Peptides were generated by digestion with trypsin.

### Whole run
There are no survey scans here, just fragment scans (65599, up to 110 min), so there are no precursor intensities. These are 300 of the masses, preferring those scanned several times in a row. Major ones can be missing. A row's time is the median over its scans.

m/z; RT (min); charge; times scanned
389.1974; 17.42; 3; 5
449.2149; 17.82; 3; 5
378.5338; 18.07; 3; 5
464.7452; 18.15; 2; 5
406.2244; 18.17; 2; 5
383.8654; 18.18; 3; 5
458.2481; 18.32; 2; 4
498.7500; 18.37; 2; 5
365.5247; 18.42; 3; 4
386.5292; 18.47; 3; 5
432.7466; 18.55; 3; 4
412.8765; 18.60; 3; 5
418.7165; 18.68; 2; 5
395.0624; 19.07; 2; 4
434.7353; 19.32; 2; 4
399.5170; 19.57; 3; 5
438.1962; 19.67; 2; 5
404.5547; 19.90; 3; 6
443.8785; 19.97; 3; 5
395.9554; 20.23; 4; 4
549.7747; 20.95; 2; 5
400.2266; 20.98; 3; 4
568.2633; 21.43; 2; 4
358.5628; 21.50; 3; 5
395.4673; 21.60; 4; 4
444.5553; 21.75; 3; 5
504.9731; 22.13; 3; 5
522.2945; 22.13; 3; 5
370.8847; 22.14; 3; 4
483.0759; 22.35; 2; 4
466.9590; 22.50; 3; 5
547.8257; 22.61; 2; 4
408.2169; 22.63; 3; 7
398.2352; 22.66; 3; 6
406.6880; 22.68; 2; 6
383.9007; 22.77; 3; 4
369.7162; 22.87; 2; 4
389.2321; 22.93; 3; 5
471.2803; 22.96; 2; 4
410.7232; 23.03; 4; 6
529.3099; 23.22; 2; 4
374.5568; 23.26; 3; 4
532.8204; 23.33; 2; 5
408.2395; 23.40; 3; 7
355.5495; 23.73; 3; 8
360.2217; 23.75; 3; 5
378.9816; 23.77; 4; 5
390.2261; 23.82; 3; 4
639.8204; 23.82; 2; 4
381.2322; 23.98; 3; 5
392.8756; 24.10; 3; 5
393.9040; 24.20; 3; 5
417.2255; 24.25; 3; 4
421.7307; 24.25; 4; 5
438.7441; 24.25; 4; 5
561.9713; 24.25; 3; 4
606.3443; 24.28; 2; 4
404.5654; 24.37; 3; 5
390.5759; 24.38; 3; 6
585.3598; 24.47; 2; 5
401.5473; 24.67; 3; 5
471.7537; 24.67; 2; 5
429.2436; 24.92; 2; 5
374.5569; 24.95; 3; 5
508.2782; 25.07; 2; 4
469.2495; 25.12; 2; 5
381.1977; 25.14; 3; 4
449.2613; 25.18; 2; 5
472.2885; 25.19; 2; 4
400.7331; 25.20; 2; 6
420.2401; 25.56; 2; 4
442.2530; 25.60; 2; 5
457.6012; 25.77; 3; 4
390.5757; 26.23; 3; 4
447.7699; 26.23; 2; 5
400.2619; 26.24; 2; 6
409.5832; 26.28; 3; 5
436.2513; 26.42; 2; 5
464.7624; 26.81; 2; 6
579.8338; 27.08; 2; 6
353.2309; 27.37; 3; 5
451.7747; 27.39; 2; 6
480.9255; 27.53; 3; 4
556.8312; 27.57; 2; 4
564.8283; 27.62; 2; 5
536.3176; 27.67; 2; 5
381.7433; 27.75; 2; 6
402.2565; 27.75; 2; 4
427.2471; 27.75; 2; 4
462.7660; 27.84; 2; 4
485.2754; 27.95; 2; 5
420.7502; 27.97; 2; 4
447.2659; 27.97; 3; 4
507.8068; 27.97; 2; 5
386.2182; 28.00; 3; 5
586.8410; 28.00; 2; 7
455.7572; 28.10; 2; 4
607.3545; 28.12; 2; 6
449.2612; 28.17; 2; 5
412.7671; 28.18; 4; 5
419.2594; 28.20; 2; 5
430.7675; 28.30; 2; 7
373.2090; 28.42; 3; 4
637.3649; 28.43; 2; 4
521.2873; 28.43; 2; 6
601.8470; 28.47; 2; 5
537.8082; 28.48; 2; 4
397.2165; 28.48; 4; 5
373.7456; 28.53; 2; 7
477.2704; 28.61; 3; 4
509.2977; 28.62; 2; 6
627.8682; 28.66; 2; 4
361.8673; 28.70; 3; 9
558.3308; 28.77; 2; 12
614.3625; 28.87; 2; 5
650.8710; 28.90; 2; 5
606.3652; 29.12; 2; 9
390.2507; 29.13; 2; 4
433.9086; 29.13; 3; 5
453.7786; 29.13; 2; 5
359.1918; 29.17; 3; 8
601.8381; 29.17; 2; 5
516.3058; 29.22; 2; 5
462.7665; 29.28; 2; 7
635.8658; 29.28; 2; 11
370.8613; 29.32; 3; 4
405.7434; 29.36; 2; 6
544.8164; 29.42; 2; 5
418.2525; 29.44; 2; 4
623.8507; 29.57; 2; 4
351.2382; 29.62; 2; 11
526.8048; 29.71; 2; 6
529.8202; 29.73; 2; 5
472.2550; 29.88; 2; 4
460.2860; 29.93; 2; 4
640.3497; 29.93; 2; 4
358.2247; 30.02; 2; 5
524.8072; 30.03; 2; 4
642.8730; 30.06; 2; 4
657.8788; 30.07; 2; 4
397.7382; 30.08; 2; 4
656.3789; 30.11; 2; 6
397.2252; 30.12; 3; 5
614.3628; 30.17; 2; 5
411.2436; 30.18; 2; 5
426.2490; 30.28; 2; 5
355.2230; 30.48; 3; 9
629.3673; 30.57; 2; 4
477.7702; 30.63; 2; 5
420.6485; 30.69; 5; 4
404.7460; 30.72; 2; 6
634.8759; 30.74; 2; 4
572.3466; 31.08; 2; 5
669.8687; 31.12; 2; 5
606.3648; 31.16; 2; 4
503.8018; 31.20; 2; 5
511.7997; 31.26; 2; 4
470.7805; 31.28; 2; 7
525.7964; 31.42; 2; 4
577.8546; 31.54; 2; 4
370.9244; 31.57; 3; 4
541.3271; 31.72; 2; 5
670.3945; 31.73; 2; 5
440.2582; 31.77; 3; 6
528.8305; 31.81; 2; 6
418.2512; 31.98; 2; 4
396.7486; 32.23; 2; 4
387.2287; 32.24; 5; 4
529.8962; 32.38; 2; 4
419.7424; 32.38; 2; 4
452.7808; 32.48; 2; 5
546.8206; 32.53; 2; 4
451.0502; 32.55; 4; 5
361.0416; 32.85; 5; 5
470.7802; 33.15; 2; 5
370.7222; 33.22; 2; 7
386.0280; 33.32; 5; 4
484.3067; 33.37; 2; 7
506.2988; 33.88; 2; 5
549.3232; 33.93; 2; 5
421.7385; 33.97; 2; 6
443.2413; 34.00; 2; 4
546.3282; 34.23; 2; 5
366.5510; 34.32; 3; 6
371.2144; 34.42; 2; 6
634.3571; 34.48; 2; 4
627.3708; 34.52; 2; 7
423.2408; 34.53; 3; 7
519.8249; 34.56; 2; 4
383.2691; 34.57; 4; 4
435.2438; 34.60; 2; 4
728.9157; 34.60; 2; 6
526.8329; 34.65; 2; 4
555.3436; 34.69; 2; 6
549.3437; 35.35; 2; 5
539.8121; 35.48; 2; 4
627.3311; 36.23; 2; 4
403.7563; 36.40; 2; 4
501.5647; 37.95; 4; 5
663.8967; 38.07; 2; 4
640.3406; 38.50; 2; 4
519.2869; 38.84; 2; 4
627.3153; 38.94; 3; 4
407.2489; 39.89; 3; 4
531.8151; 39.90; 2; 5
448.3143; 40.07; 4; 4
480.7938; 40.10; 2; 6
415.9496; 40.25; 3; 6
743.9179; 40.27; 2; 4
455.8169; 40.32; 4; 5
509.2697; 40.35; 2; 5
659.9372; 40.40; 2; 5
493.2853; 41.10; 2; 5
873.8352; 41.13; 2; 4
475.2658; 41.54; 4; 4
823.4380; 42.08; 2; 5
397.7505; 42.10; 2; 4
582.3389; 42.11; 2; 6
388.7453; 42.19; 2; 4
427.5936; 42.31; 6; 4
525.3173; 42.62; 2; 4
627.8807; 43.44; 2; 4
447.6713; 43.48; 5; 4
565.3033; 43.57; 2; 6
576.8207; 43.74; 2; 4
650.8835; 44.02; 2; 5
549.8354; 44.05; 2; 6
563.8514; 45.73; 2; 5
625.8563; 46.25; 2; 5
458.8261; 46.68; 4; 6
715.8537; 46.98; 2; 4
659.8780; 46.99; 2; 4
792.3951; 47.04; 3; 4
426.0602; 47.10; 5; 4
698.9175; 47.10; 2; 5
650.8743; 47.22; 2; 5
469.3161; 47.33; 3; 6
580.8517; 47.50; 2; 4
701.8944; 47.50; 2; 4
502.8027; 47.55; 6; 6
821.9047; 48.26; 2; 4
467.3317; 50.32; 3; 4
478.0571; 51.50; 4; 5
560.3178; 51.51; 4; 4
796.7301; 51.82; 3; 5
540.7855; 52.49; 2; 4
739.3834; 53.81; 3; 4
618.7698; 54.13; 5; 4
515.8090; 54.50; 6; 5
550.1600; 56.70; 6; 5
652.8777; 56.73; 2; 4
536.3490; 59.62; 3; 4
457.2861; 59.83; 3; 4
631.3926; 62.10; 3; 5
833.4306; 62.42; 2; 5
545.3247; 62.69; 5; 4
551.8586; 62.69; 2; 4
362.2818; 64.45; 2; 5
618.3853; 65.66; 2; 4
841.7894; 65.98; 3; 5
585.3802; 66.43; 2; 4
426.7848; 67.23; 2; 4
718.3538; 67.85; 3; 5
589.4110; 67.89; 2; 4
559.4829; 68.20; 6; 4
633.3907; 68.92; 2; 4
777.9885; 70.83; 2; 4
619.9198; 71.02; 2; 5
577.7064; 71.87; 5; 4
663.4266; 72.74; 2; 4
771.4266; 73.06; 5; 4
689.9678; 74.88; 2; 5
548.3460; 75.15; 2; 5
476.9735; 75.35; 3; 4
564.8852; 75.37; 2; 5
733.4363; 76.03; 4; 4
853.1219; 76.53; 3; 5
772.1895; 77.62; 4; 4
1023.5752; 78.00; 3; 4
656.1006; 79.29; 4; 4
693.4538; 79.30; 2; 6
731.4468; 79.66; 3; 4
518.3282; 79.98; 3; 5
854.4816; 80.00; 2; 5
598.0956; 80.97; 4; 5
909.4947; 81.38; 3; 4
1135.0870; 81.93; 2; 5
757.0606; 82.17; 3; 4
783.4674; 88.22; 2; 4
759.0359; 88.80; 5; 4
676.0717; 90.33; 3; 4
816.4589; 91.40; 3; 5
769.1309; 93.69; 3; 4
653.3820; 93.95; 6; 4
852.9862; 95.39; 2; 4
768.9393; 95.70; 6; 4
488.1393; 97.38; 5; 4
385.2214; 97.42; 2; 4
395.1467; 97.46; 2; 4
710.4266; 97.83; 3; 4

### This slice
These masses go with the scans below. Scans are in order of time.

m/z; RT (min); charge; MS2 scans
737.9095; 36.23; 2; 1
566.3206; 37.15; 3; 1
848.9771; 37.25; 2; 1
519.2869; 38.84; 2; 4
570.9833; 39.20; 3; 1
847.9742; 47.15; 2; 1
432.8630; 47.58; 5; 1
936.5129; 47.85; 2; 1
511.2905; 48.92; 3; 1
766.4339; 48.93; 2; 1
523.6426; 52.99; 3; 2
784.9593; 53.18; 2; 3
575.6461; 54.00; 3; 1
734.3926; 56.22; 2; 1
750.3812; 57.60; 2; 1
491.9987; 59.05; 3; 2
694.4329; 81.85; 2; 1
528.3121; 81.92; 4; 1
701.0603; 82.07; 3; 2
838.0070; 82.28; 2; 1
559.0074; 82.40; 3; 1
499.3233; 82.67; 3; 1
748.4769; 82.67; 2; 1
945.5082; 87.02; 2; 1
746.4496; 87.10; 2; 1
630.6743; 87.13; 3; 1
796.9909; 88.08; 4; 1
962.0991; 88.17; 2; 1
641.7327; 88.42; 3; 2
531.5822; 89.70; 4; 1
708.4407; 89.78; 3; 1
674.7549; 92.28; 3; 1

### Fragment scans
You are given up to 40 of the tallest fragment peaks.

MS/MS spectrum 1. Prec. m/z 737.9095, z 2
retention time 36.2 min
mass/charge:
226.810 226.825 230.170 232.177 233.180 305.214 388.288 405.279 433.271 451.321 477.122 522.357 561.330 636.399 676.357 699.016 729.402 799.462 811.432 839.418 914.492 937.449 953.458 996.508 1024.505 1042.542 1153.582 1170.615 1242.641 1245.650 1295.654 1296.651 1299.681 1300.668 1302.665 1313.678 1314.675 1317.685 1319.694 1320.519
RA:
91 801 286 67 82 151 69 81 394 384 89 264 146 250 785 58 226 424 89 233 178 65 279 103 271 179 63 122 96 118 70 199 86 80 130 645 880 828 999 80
Marked peaks:
m/z 676.36: b3
m/z 799.46: y4
m/z 433.27: b1
m/z 451.32: y1
m/z 953.46: b5
m/z 1024.51: b6
m/z 522.36: y2
m/z 636.40: y3
m/z 839.42: b4
m/z 729.40: prec-NH3++
m/z 1042.54: y6
m/z 914.49: y5
m/z 305.21: whole tag
m/z 561.33: b2
m/z 996.51: a6
m/z 405.28: a1
Best candidate: (+304.21)-QQDYNAK(+304.21), very strong

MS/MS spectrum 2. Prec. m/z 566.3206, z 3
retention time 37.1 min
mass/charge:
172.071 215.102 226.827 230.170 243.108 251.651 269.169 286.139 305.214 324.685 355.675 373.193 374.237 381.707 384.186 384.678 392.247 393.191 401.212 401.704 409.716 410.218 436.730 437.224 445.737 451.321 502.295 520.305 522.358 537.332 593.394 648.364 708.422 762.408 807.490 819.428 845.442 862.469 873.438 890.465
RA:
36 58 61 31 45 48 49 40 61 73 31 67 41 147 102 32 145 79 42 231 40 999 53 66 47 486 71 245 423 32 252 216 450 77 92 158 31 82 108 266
Marked peaks:
m/z 451.32: y1
m/z 708.42: y4
m/z 522.36: y2
m/z 890.47: b6
m/z 593.39: y3
m/z 520.31: b2
m/z 648.36: b3
m/z 819.43: b5
m/z 392.25: b1
m/z 873.44: b6-NH3
m/z 807.49: y5
m/z 862.47: a6
m/z 762.41: b4
m/z 502.30: b2-H2O
m/z 305.21: whole tag
m/z 215.10: internal VD
m/z 243.11: internal QN
m/z 286.14: internal AVD
m/z 172.07: internal NG
Best candidate: (+304.21)-SQQNGAVDAAK(+304.21), very strong

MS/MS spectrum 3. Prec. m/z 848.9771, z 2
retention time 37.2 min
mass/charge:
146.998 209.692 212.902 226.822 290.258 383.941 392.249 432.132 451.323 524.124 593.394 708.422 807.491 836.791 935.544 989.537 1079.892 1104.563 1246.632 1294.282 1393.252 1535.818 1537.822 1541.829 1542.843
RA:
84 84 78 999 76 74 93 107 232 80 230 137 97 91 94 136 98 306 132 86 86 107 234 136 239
The same neutral mass as scan 2, at another charge and at about the same time. Recurring here: scan 2's b1, y1, y3, y4 and y5.
Marked peaks:
m/z 1104.56: b8
m/z 451.32: y1
m/z 593.39: y3
m/z 708.42: y4
m/z 989.54: b7
m/z 1246.63: b10
m/z 807.49: y5
m/z 935.54: y7
m/z 392.25: b1
Best candidate: (+304.21)-SQQNGAVDAAK(+304.21), very strong

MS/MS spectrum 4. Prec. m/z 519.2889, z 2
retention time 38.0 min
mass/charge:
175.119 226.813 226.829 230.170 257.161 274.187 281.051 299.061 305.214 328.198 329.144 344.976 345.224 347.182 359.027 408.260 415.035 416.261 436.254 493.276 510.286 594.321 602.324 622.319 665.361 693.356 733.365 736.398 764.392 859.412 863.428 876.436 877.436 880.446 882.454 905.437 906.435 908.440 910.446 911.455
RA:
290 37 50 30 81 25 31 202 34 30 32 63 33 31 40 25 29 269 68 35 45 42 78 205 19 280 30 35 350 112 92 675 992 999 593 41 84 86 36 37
Marked peaks:
m/z 764.39: b5
m/z 175.12: y1
m/z 693.36: b4
m/z 416.26: y4
m/z 622.32: b3
m/z 257.16: y2-NH3
m/z 602.32: y6
m/z 436.25: b1
m/z 510.29: prec-H2O++
m/z 594.32: a3
m/z 493.28: b2
m/z 736.40: a5
m/z 305.21: whole tag
m/z 345.22: y3
m/z 329.14: internal GEAA
m/z 328.20: y3-NH3
m/z 408.26: a1
m/z 274.19: y2
m/z 665.36: a4
Best candidate: (+304.21)-MGEAAVR, very strong

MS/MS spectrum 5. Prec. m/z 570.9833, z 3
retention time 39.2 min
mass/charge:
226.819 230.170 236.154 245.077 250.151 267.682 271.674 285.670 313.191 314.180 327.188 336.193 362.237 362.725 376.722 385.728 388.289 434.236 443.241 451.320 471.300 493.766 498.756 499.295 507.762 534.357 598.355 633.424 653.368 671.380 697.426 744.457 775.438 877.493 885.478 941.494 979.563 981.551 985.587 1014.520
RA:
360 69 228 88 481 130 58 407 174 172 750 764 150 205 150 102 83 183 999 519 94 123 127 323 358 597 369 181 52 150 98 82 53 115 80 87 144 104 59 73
Marked peaks:
m/z 443.24: b6++
m/z 336.19: b4++
m/z 327.19: b4-H2O++
m/z 534.36: y2-CH4SO
m/z 451.32: y1
m/z 250.15: b2++
m/z 285.67: b3++
m/z 598.36: y2
m/z 507.76: b7++
m/z 499.30: b2
m/z 434.24: b6-H2O++
m/z 633.42: y3-CH4SO
m/z 362.24: b1
m/z 671.38: b4
m/z 376.72: b5-H2O++
m/z 498.76: b7-H2O++
m/z 877.49: y5-CH4SO
m/z 385.73: b5++
m/z 697.43: y3
m/z 471.30: a2
m/z 245.08: internal DE
m/z 941.49: y5
m/z 885.48: b6
m/z 1014.52: b7
m/z 653.37: b4-H2O
Best candidate: (+304.21)-GHATVDEVM(+15.99)K(+304.21), very strong

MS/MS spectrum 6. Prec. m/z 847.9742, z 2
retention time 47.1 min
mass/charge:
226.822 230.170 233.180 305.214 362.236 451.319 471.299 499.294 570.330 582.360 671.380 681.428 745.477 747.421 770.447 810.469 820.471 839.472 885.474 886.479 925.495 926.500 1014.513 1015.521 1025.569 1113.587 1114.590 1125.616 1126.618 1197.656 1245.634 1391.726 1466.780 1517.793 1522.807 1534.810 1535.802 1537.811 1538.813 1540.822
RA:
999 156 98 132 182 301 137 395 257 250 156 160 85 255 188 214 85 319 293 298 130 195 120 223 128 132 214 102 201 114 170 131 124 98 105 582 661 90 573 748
Compared with scan 5, the neutral mass is about 15.99 Da lighter. Recurring here: scan 5's b1, b2, b4, b6, b7 and y1. Moved by the same mass: scan 5's y2 to 582.36, y3 to 681.43, y5 to 925.50.
Marked peaks:
m/z 499.29: b2
m/z 451.32: y1
m/z 886.48: b6 isotope
m/z 885.47: b6
m/z 570.33: b3
m/z 582.36: y2
m/z 810.47: y4
m/z 770.45: b5
m/z 362.24: b1
m/z 681.43: y3
m/z 671.38: b4
m/z 471.30: a2
m/z 305.21: whole tag
m/z 1113.59: b8
m/z 925.50: y5
m/z 1014.51: b7
m/z 1125.62: y7
Best candidate: (+304.21)-GHATVDEVMK(+304.21), very strong

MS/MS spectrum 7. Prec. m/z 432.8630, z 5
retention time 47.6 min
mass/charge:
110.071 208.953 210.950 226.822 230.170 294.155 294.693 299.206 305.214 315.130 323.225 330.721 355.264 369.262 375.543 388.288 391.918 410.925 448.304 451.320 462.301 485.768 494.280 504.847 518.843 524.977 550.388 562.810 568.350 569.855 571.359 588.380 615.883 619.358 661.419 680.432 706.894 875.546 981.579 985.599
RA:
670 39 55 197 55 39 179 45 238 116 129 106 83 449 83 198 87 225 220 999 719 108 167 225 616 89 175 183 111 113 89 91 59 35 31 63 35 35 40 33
Marked peaks:
m/z 451.32: y1
m/z 462.30: b2++
m/z 110.07: Imm-H
m/z 518.84: b3++
m/z 369.26: b1++
m/z 305.21: whole tag
m/z 410.93: b5+++
m/z 562.81: y7++
m/z 294.69: y2++
m/z 494.28: y6++
m/z 485.77: y6-NH3++
m/z 588.38: y2
m/z 524.98: b8+++
m/z 391.92: b4+++
m/z 375.54: y7+++
m/z 615.88: b5++
m/z 294.16: internal HGV
m/z 619.36: y8++
Best candidate: (+304.21)-K(+304.21)WIHGVENHK(+304.21), strong

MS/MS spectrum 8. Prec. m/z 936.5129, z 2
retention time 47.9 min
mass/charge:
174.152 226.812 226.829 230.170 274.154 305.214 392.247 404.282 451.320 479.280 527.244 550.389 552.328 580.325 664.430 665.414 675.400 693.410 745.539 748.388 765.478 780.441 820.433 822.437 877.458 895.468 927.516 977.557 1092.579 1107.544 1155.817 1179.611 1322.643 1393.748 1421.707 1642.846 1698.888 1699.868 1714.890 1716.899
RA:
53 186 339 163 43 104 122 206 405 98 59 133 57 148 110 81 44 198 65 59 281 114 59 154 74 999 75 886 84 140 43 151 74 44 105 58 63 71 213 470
Marked peaks:
m/z 895.47: b6
m/z 977.56: y6
m/z 451.32: y1
m/z 765.48: y4
m/z 693.41: b4
m/z 1179.61: y8
m/z 580.33: b3
m/z 1107.54: b8
m/z 550.39: y2
m/z 392.25: b1
m/z 780.44: b5
m/z 664.43: y3
m/z 1421.71: b11
m/z 305.21: whole tag
m/z 479.28: b2
m/z 1092.58: y7
m/z 665.41: a4
m/z 927.52: prec-H2O++
m/z 877.46: b6-H2O
m/z 1322.64: b10
m/z 527.24: internal PDTNV
m/z 552.33: a3
m/z 675.40: b4-H2O
m/z 1393.75: y10
Best candidate: (+304.21)-SSTISDPDTNVK(+304.21), very strong

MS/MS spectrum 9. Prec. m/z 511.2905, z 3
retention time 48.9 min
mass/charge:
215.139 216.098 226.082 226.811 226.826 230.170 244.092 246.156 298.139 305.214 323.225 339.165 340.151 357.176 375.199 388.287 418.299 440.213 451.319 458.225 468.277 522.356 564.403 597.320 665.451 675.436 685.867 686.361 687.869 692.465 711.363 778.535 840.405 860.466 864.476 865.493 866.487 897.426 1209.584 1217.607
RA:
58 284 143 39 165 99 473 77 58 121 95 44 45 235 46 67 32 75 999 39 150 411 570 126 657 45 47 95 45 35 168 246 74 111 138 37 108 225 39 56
Marked peaks:
m/z 451.32: y1
m/z 522.36: y2
m/z 897.43: b5
m/z 711.36: b3
m/z 468.28: b1
m/z 597.32: b2
m/z 305.21: whole tag
m/z 840.41: b4
m/z 675.44: y4-NH3
m/z 692.47: y4
Best candidate: (+304.21)-YENEGIAK(+304.21), very strong

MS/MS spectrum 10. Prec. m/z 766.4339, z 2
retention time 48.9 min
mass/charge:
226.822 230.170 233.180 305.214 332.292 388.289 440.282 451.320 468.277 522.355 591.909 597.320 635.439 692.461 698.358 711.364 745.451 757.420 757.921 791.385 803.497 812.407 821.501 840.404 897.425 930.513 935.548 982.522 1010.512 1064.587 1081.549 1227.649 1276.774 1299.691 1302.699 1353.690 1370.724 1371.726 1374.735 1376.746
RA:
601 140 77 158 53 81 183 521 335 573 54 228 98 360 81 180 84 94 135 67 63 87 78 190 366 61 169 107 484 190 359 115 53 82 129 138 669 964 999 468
The same neutral mass as scan 9, at another charge and at about the same time. Shared peaks include that scan's b1, b2, b3, b4, b5, y1, y2 and y4.
Marked peaks:
m/z 522.36: y2
m/z 451.32: y1
m/z 1010.51: b6
m/z 897.43: b5
m/z 692.46: y4
m/z 1081.55: b7
m/z 468.28: b1
m/z 597.32: b2
m/z 1064.59: y7
m/z 840.40: b4
m/z 440.28: a1
m/z 711.36: b3
m/z 935.55: y6
m/z 305.21: whole tag
m/z 757.92: prec-NH3++
m/z 635.44: y3
m/z 757.42: prec-H2O++
m/z 812.41: a4
m/z 821.50: y5
m/z 803.50: y5-H2O
Best candidate: (+304.21)-YENEGIAK(+304.21), very strong

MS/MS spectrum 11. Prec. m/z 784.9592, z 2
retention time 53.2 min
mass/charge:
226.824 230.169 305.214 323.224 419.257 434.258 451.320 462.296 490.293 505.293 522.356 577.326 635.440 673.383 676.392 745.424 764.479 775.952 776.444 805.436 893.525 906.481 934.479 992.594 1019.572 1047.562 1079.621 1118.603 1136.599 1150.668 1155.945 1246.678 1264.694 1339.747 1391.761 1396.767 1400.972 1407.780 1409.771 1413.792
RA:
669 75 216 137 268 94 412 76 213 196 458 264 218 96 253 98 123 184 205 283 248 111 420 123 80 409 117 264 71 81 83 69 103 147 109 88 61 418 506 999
Marked peaks:
m/z 522.36: y2
m/z 934.48: b6
m/z 451.32: y1
m/z 1047.56: b7
m/z 805.44: b5
m/z 419.26: b1
m/z 1118.60: b8
m/z 577.33: b3
m/z 676.39: b4
m/z 893.53: y5
m/z 635.44: y3
m/z 305.21: whole tag
m/z 490.29: b2
m/z 776.44: prec-NH3++
m/z 775.95: prec-H2O++
m/z 764.48: y4
m/z 992.59: y6
m/z 1079.62: y7
m/z 906.48: a6
m/z 1150.67: y8
m/z 1019.57: a7
m/z 462.30: a2
Best candidate: (+304.21)-NASVEEIAK(+304.21), very strong

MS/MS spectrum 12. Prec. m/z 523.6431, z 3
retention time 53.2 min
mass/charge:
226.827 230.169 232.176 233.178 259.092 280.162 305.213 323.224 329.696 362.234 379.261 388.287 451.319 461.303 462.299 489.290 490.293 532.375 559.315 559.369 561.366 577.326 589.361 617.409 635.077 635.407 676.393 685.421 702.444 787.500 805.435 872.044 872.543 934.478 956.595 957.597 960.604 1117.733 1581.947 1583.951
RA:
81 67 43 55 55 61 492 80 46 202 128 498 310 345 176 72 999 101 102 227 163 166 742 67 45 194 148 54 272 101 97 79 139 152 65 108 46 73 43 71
The same neutral mass as scan 11, in a different charge state and at about the same time. Shared peaks include scan 11's b2, b3, b4, b5, b6 and y1.
Marked peaks:
m/z 490.29: b2
m/z 305.21: whole tag
m/z 451.32: y1
m/z 462.30: a2
m/z 577.33: b3
m/z 934.48: b6
m/z 676.39: b4
m/z 559.32: b3-H2O
m/z 805.44: b5
Best candidate: (+304.21)-NASVEEIAK(+304.21), very strong

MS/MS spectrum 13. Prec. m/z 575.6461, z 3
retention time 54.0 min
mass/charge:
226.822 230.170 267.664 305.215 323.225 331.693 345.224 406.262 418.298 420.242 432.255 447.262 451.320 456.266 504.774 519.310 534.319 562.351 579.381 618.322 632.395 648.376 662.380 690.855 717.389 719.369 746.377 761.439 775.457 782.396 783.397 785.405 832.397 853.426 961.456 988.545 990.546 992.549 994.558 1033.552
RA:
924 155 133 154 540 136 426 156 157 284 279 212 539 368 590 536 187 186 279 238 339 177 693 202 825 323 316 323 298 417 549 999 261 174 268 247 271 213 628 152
Marked peaks:
m/z 717.39: y7
m/z 504.77: b6++
m/z 345.22: y3
m/z 719.37: b11++
m/z 961.46: y9
m/z 447.26: b5++
m/z 690.86: b10++
m/z 648.38: b3-NH3
m/z 305.22: whole tag
Best candidate: (+304.21)-RFGVEDGSVEGLR, strong

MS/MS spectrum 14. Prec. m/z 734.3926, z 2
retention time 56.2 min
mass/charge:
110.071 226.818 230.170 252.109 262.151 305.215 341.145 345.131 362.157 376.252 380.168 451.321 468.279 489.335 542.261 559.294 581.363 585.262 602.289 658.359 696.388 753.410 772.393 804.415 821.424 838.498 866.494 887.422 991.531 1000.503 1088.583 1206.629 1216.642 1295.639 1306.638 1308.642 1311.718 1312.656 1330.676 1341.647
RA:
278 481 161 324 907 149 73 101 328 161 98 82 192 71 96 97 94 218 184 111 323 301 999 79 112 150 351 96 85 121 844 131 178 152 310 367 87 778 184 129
Marked peaks:
m/z 772.39: y7
m/z 262.15: y2
m/z 866.49: b5
m/z 696.39: b3
m/z 753.41: b4
m/z 585.26: y5-NH3
m/z 468.28: b1
m/z 602.29: y5
m/z 838.50: a5
m/z 305.22: whole tag
m/z 1206.63: b8
m/z 1000.50: y9
m/z 887.42: y8
m/z 581.36: b2
m/z 341.15: internal PQD
Best candidate: (+304.21)-YLN(+0.98)GIPQDSR, very strong

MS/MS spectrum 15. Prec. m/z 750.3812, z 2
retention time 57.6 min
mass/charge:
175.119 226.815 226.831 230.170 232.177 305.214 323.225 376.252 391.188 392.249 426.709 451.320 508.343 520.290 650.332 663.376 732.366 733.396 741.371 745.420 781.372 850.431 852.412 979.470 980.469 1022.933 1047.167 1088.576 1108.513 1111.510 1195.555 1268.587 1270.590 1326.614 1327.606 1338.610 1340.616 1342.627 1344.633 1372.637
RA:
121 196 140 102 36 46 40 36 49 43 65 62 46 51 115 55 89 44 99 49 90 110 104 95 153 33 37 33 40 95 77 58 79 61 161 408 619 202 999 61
Marked peaks:
m/z 980.47: b6
m/z 175.12: y1
m/z 650.33: b3
m/z 850.43: y7
m/z 852.41: b5
m/z 741.37: prec-H2O++
m/z 979.47: y8
m/z 1111.51: b7
m/z 781.37: b4
m/z 520.29: y4
m/z 305.21: whole tag
m/z 392.25: b1
m/z 1108.51: y9
Best candidate: (+304.21)-SEEMAQMITR, very strong

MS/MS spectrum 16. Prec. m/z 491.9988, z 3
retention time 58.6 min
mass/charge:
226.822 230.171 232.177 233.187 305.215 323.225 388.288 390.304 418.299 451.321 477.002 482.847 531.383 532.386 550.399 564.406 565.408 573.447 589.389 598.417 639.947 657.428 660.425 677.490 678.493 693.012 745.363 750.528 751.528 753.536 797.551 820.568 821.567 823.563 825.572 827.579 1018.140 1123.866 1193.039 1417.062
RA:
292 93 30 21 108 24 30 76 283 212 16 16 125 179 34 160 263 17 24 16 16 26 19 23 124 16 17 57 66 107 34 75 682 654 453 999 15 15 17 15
Marked peaks: no assignments
Best candidate: no peptide assigned

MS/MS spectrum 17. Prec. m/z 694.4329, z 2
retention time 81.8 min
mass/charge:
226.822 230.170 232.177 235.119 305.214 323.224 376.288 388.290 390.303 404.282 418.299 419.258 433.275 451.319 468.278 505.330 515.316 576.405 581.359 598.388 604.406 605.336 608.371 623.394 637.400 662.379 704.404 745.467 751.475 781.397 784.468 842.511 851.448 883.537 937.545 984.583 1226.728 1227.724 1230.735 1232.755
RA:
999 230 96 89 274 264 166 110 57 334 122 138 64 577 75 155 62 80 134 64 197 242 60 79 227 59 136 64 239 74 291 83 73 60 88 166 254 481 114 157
Marked peaks: no assignments
Best candidate: unknown

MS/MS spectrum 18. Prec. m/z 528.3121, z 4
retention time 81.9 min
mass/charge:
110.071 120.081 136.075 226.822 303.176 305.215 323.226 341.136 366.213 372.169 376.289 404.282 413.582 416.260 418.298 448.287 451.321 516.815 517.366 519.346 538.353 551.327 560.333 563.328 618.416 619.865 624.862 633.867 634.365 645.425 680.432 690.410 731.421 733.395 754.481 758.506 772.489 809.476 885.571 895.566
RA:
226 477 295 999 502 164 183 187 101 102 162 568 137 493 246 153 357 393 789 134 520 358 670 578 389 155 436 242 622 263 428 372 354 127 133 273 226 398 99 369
Marked peaks:
m/z 560.33: b7++
m/z 634.37: y6
m/z 563.33: y5
m/z 303.18: y3
m/z 416.26: y4
m/z 120.08: Imm-F
m/z 624.86: b8-H2O++
m/z 516.82: b6++
m/z 690.41: b9++
m/z 895.57: b5
m/z 551.33: b7-H2O++
m/z 731.42: y7
m/z 758.51: b4
m/z 645.43: b3
m/z 418.30: b1
m/z 633.87: b8++
m/z 110.07: Imm-H
m/z 305.22: whole tag
m/z 448.29: b5++
m/z 366.21: y7++
Best candidate: (+304.21)-IINIHHSFLPAFIGAR, very strong

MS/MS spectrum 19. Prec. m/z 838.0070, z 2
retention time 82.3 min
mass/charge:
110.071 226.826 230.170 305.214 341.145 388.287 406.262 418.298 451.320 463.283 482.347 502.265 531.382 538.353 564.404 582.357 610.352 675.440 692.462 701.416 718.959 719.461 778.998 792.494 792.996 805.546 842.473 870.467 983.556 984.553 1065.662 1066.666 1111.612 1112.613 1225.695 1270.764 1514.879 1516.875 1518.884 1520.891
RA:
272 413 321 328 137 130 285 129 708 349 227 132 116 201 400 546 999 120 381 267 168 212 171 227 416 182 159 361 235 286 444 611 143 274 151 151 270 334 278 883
Marked peaks:
m/z 610.35: b3
m/z 451.32: y1
m/z 582.36: a3
m/z 1065.66: y6
m/z 564.40: y2
m/z 692.46: y3
m/z 870.47: b5
m/z 463.28: b2
m/z 305.21: whole tag
m/z 984.55: b6 isotope
m/z 406.26: b1
m/z 983.56: b6
m/z 805.55: y4
m/z 842.47: a5
m/z 1111.61: b7
m/z 502.27: internal PYIQ
m/z 675.44: y3-NH3
Best candidate: (+304.21)-TGFPYIQLK(+304.21), very strong

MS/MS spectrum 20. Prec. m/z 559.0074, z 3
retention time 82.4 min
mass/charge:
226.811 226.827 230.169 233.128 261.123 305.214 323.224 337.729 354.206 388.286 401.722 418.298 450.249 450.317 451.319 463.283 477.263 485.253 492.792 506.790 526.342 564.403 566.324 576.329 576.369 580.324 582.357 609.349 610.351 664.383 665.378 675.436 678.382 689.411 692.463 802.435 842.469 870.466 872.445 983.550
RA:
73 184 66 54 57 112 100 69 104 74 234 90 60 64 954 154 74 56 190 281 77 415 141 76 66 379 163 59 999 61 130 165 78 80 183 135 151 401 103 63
Same neutral mass as scan 19, at another charge and at about the same time. The peaks in common include scan 19's b2, b3, b5, b6, y1, y2 and y3.
Marked peaks:
m/z 610.35: b3
m/z 451.32: y1
m/z 564.40: y2
m/z 870.47: b5
m/z 692.46: y3
m/z 675.44: y3-NH3
m/z 582.36: a3
m/z 463.28: b2
m/z 842.47: a5
m/z 305.21: whole tag
m/z 983.55: b6
m/z 261.12: internal PY
m/z 233.13: internal PY-CO
Best candidate: (+304.21)-TGFPYIQLK(+304.21), very strong

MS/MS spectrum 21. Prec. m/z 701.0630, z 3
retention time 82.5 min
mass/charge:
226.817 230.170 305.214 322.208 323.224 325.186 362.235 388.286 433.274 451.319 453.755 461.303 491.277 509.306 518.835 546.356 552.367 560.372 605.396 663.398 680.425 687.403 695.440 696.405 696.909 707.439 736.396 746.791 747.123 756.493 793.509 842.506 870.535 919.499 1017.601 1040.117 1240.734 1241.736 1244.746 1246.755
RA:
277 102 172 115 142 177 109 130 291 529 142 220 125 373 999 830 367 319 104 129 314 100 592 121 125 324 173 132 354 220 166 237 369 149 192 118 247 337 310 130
Marked peaks:
m/z 546.36: b2
m/z 451.32: y1
m/z 433.27: b1
m/z 305.21: whole tag
m/z 919.50: b5
Best candidate: (+304.21)-QLMQNIPAWTYK(+304.21), strong
Apparently also in the isolation window: (+304.21)-QLPLNFYQIQTK(+304.21), 3+, precursor 701.08. Ions: y2 552.37, y3 680.43, b4 756.49, y4 793.51, b5 870.54, b6 1017.60

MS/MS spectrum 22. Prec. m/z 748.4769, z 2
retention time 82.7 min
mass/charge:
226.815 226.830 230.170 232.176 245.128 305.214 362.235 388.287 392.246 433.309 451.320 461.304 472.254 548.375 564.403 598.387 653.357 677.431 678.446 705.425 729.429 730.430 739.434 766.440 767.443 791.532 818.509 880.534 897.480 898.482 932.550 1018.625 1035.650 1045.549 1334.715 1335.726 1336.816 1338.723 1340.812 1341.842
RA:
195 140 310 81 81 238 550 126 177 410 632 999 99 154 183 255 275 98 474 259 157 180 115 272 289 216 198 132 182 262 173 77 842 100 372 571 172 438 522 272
Marked peaks:
m/z 461.30: b2
m/z 1035.65: y6
m/z 451.32: y1
m/z 362.24: b1
m/z 678.45: y3
m/z 433.31: a2
m/z 705.43: b4
m/z 305.21: whole tag
m/z 791.53: y4
m/z 818.51: b5
m/z 564.40: y2
m/z 932.55: b6
m/z 472.25: internal PFIN
m/z 677.43: a4
m/z 245.13: internal PF
m/z 1018.63: y6-NH3
Best candidate: (+304.21)-GVPFINLK(+304.21), very strong
Apparently also in the isolation window: (+304.21)-SFNLMFK(+304.21), 2+, precursor 747.93. Ions: y2 598.39, b3 653.36, y3 729.43, b4 766.44, b5 897.48

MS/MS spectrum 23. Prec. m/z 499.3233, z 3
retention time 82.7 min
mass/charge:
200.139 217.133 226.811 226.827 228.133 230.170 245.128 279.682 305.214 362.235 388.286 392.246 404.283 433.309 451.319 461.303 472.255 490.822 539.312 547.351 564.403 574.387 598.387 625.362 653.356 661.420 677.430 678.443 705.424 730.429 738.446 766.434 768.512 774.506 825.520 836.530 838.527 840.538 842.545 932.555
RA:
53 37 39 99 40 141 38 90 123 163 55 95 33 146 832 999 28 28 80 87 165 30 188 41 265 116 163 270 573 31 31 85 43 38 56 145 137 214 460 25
The same neutral mass as scan 22, at another charge and at about the same time. Recurring here: that scan's b1, b2, b4, b6, y1, y2 and y3.
Marked peaks:
m/z 461.30: b2
m/z 451.32: y1
m/z 705.42: b4
m/z 678.44: y3
m/z 564.40: y2
m/z 677.43: a4
m/z 362.24: b1
m/z 433.31: a2
m/z 305.21: whole tag
m/z 661.42: y3-NH3
m/z 200.14: internal IN-CO
m/z 228.13: internal IN
m/z 774.51: y4-NH3
m/z 245.13: internal PF
m/z 217.13: internal PF-CO
m/z 472.26: internal PFIN
m/z 932.56: b6
Best candidate: (+304.21)-GVPFINLK(+304.21), very strong

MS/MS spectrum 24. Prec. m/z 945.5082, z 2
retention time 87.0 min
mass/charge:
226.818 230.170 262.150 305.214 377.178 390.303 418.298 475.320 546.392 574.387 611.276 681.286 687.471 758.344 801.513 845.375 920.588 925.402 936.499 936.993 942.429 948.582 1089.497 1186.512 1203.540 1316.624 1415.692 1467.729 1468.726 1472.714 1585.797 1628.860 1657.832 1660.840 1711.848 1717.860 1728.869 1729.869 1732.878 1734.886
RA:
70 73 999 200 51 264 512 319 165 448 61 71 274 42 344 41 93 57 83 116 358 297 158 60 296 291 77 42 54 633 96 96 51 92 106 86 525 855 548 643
Marked peaks:
m/z 262.15: y2
m/z 1472.71: y13
m/z 418.30: b1
m/z 574.39: b3
m/z 942.43: y8
m/z 801.51: b5
m/z 475.32: b2
m/z 948.58: b6
m/z 1203.54: y10
m/z 1316.62: y11
m/z 687.47: b4
m/z 390.30: a1
m/z 305.21: whole tag
m/z 546.39: a3
m/z 1089.50: y9
m/z 936.99: prec-NH3++
m/z 1628.86: b12
m/z 920.59: a6
m/z 936.50: prec-H2O++
m/z 1415.69: y12
m/z 681.29: internal PSFYAD
m/z 611.28: y5
m/z 1186.51: y10-NH3
m/z 925.40: y8-NH3
m/z 377.18: y3
m/z 758.34: y6
m/z 845.38: y7
Best candidate: (+304.21)-IGVINFPSFYADSR, very strong

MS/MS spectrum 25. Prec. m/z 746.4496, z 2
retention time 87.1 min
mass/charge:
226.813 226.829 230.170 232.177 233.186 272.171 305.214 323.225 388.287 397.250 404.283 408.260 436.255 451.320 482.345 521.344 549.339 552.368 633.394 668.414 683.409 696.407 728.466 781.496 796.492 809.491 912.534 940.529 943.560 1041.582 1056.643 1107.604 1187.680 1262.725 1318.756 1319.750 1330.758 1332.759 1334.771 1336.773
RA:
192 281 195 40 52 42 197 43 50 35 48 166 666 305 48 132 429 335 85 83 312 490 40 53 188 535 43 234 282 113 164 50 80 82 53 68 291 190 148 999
Marked peaks:
m/z 436.26: b1
m/z 809.49: b4
m/z 696.41: b3
m/z 549.34: b2
m/z 552.37: y2
m/z 683.41: y3
m/z 451.32: y1
m/z 943.56: y5
m/z 940.53: b5
m/z 305.21: whole tag
m/z 796.49: y4
m/z 408.26: a1
m/z 1056.64: y6
m/z 521.34: a2
m/z 1041.58: b6
m/z 668.41: a3
m/z 781.50: a4
m/z 912.53: a5
Best candidate: (+304.21)-MIFLMTK(+304.21), very strong

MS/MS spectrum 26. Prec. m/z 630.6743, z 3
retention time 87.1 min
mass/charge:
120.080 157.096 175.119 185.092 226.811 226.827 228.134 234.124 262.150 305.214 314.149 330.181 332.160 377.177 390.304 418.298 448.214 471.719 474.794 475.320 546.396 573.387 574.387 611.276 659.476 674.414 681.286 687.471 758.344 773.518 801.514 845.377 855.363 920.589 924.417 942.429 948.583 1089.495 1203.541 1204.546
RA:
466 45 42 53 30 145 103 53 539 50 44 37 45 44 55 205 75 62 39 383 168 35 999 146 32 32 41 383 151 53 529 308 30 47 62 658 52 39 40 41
Same neutral mass as scan 24, in a different charge state and at about the same time. Shared peaks include scan 24's y2, y3, y5, y6, y7, y8, y9 and y10.
Marked peaks:
m/z 574.39: b3
m/z 942.43: y8
m/z 262.15: y2
m/z 801.51: b5
m/z 120.08: Imm-F
m/z 475.32: b2
m/z 687.47: b4
m/z 845.38: y7
m/z 418.30: b1
m/z 546.40: a3
m/z 758.34: y6
m/z 611.28: y5
m/z 228.13: internal IN
m/z 448.21: y4
m/z 471.72: y8++
m/z 924.42: y8-H2O
m/z 390.30: a1
m/z 185.09: internal PS
m/z 773.52: a5
m/z 948.58: b6
m/z 305.21: whole tag
m/z 920.59: a6
m/z 332.16: internal FPS
m/z 157.10: internal GV
m/z 377.18: y3
m/z 314.15: internal FPS-H2O
m/z 175.12: y1
m/z 681.29: internal PSFYAD
m/z 1204.55: y10 isotope
m/z 1203.54: y10
m/z 1089.50: y9
m/z 659.48: a4
Best candidate: (+304.21)-IGVINFPSFYADSR, very strong

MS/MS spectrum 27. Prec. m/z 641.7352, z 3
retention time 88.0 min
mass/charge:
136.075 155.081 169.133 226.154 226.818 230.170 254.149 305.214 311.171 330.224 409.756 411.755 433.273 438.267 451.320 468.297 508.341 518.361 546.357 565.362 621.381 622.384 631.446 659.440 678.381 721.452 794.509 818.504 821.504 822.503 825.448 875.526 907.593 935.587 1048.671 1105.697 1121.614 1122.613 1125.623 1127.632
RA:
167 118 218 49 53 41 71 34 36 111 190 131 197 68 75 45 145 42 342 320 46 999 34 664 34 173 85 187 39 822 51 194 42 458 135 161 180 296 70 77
Marked peaks:
m/z 622.38: y4
m/z 822.50: b4
m/z 659.44: b3
m/z 935.59: b5
m/z 546.36: b2
m/z 565.36: y3
m/z 433.27: b1
m/z 875.53: y7
m/z 409.76: y6++
m/z 818.50: y6
m/z 721.45: y5
m/z 136.08: Imm-Y
m/z 1105.70: b7
m/z 508.34: y2
m/z 1048.67: b6
m/z 155.08: internal GP
m/z 794.51: a4
m/z 451.32: y1
m/z 254.15: internal GPV
m/z 438.27: y7++
m/z 907.59: a5
m/z 518.36: a2
m/z 311.17: internal GPVG
m/z 305.21: whole tag
m/z 631.45: a3
Best candidate: (+304.21)-QILYLLGPVGGGK(+304.21), very strong

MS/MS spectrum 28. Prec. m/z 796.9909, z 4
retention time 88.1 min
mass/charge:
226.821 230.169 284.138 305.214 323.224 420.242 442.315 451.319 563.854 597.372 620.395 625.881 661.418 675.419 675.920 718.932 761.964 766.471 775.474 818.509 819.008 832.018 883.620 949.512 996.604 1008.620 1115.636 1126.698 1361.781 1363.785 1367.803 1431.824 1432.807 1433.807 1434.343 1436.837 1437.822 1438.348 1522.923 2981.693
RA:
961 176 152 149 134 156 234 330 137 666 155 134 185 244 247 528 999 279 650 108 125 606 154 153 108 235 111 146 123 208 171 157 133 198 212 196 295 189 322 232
Marked peaks:
m/z 761.96: y7++
m/z 597.37: b5++
m/z 775.47: b9++
m/z 832.02: b10++
m/z 718.93: b8++
m/z 451.32: y1
m/z 1522.92: y7
m/z 766.47: b9-H2O++
m/z 675.92: b7++ isotope
m/z 675.42: b7++
m/z 442.32: y2++
m/z 1436.84: b8
m/z 661.42: internal K(+304.21)LD
m/z 1367.80: b16++
m/z 420.24: b1
m/z 620.40: y5++
m/z 883.62: y2
m/z 284.14: internal PW
m/z 305.21: whole tag
m/z 1126.70: y4
m/z 563.85: y4++
m/z 625.88: b6++
m/z 819.01: y8++ isotope
m/z 996.60: y12++
m/z 818.51: y8++
Best candidate: (+304.21)-DLK(+304.21)LDGVSLLPWLQDK(+304.21)K(+304.21), very strong

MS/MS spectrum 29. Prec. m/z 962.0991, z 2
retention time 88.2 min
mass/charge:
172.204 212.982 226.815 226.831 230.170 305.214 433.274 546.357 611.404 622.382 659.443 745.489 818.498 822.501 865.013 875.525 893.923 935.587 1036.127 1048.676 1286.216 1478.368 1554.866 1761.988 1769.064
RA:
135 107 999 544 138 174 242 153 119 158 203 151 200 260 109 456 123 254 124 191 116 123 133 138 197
Same neutral mass as scan 27, at another charge and at about the same time. Recurring here: scan 27's b2, b3, b4, b5, b6, y4, y6 and y7.
Marked peaks:
m/z 875.53: y7
m/z 822.50: b4
m/z 935.59: b5
m/z 433.27: b1
m/z 659.44: b3
m/z 818.50: y6
m/z 1048.68: b6
m/z 305.21: whole tag
m/z 622.38: y4
m/z 546.36: b2
Best candidate: (+304.21)-QILYLLGPVGGGK(+304.21), very strong

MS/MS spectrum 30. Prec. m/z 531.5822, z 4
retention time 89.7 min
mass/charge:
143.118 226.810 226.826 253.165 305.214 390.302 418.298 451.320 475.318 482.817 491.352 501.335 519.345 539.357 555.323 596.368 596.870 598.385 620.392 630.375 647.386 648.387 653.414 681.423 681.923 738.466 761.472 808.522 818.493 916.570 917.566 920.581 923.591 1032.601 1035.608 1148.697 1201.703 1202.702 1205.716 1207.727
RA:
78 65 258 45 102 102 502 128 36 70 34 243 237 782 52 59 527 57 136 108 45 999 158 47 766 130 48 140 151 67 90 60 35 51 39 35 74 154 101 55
Marked peaks:
m/z 648.39: b3
m/z 539.36: y6++
m/z 681.92: y9++
m/z 596.87: y7++
m/z 418.30: b1
m/z 501.34: b2-H2O
m/z 519.35: b2
m/z 653.41: y8++
m/z 818.49: b5
m/z 808.52: y4
m/z 620.39: a3
m/z 738.47: y10++
m/z 451.32: y1
m/z 630.38: b3-H2O
m/z 305.21: whole tag
m/z 390.30: a1
m/z 482.82: y5++
m/z 598.39: y2
m/z 761.47: b4
m/z 491.35: a2
Best candidate: (+304.21)-LTEIGLDLRPLFK(+304.21), very strong

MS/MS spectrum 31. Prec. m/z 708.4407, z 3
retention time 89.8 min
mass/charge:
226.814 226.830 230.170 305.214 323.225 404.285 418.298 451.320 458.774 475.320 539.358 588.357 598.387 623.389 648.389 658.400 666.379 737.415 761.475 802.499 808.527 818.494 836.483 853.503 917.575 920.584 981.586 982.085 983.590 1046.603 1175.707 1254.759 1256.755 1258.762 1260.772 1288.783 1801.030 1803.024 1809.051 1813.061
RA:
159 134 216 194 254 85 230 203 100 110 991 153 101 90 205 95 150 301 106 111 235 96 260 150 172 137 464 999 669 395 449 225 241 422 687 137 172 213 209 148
The same neutral mass as scan 30, in a different charge state and at about the same time. The peaks in common include that scan's b1, b3, b4, b5, y1, y2, y4 and y6++.
Marked peaks:
m/z 539.36: y6++
m/z 1175.71: y7-NH3
m/z 1046.60: b7
m/z 808.53: y4
m/z 418.30: b1
m/z 648.39: b3
m/z 451.32: y1
m/z 305.21: whole tag
m/z 588.36: y7-NH3++
m/z 853.50: y12++
m/z 1288.78: y8-NH3
m/z 761.48: b4
m/z 598.39: y2
m/z 818.49: b5
m/z 658.40: b9++
Best candidate: (+304.21)-LTEIGLDLRPLFK(+304.21), very strong

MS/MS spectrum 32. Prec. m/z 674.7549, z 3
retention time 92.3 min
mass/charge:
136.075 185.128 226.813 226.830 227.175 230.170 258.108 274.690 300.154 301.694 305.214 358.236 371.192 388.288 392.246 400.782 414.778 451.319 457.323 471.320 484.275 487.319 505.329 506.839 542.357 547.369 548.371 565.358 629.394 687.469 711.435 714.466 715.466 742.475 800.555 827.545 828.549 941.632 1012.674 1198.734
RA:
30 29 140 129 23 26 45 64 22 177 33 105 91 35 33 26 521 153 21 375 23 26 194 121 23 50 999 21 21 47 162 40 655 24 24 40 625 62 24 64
Marked peaks:
m/z 548.37: y2
m/z 715.47: b4
m/z 828.55: b5
m/z 505.33: b2
m/z 711.44: y3
m/z 451.32: y1
m/z 371.19: internal LAAD
m/z 1198.73: b9
m/z 274.69: y2++
m/z 941.63: b6
m/z 687.47: a4
m/z 258.11: internal AAD
m/z 305.21: whole tag
m/z 392.25: b1
m/z 136.08: Imm-Y
m/z 185.13: internal LA
m/z 487.32: b2-H2O
m/z 800.56: a5
m/z 1012.67: b7
m/z 227.18: internal IL
m/z 300.15: internal ADL
Best candidate: (+304.21)-SLPILLAADLYPK(+304.21), very strong

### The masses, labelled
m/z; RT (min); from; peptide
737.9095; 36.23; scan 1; (+304.21)-QQDYNAK(+304.21)
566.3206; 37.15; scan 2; (+304.21)-SQQNGAVDAAK(+304.21)
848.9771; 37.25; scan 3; (+304.21)-SQQNGAVDAAK(+304.21)
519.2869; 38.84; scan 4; (+304.21)-MGEAAVR
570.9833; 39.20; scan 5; (+304.21)-GHATVDEVM(+15.99)K(+304.21)
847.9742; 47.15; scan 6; (+304.21)-GHATVDEVMK(+304.21)
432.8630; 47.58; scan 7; (+304.21)-K(+304.21)WIHGVENHK(+304.21)
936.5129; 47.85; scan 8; (+304.21)-SSTISDPDTNVK(+304.21)
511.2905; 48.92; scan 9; (+304.21)-YENEGIAK(+304.21)
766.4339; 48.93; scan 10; (+304.21)-YENEGIAK(+304.21)
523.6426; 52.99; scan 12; (+304.21)-NASVEEIAK(+304.21)
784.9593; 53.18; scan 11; (+304.21)-NASVEEIAK(+304.21)
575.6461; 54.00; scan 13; (+304.21)-RFGVEDGSVEGLR
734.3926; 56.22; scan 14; (+304.21)-YLN(+0.98)GIPQDSR
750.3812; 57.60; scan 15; (+304.21)-SEEMAQMITR
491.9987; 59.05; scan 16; no label
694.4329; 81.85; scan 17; no label
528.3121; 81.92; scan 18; (+304.21)-IINIHHSFLPAFIGAR
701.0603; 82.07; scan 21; (+304.21)-QLMQNIPAWTYK(+304.21)
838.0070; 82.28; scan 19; (+304.21)-TGFPYIQLK(+304.21)
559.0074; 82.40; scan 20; (+304.21)-TGFPYIQLK(+304.21)
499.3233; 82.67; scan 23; (+304.21)-GVPFINLK(+304.21)
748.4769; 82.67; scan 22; (+304.21)-GVPFINLK(+304.21)
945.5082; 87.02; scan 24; (+304.21)-IGVINFPSFYADSR
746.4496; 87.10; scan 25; (+304.21)-MIFLMTK(+304.21)
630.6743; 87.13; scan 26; (+304.21)-IGVINFPSFYADSR
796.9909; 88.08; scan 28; (+304.21)-DLK(+304.21)LDGVSLLPWLQDK(+304.21)K(+304.21)
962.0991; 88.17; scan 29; (+304.21)-QILYLLGPVGGGK(+304.21)
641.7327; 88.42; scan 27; (+304.21)-QILYLLGPVGGGK(+304.21)
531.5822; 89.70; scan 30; (+304.21)-LTEIGLDLRPLFK(+304.21)
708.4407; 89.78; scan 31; (+304.21)-LTEIGLDLRPLFK(+304.21)
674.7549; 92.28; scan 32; (+304.21)-SLPILLAADLYPK(+304.21)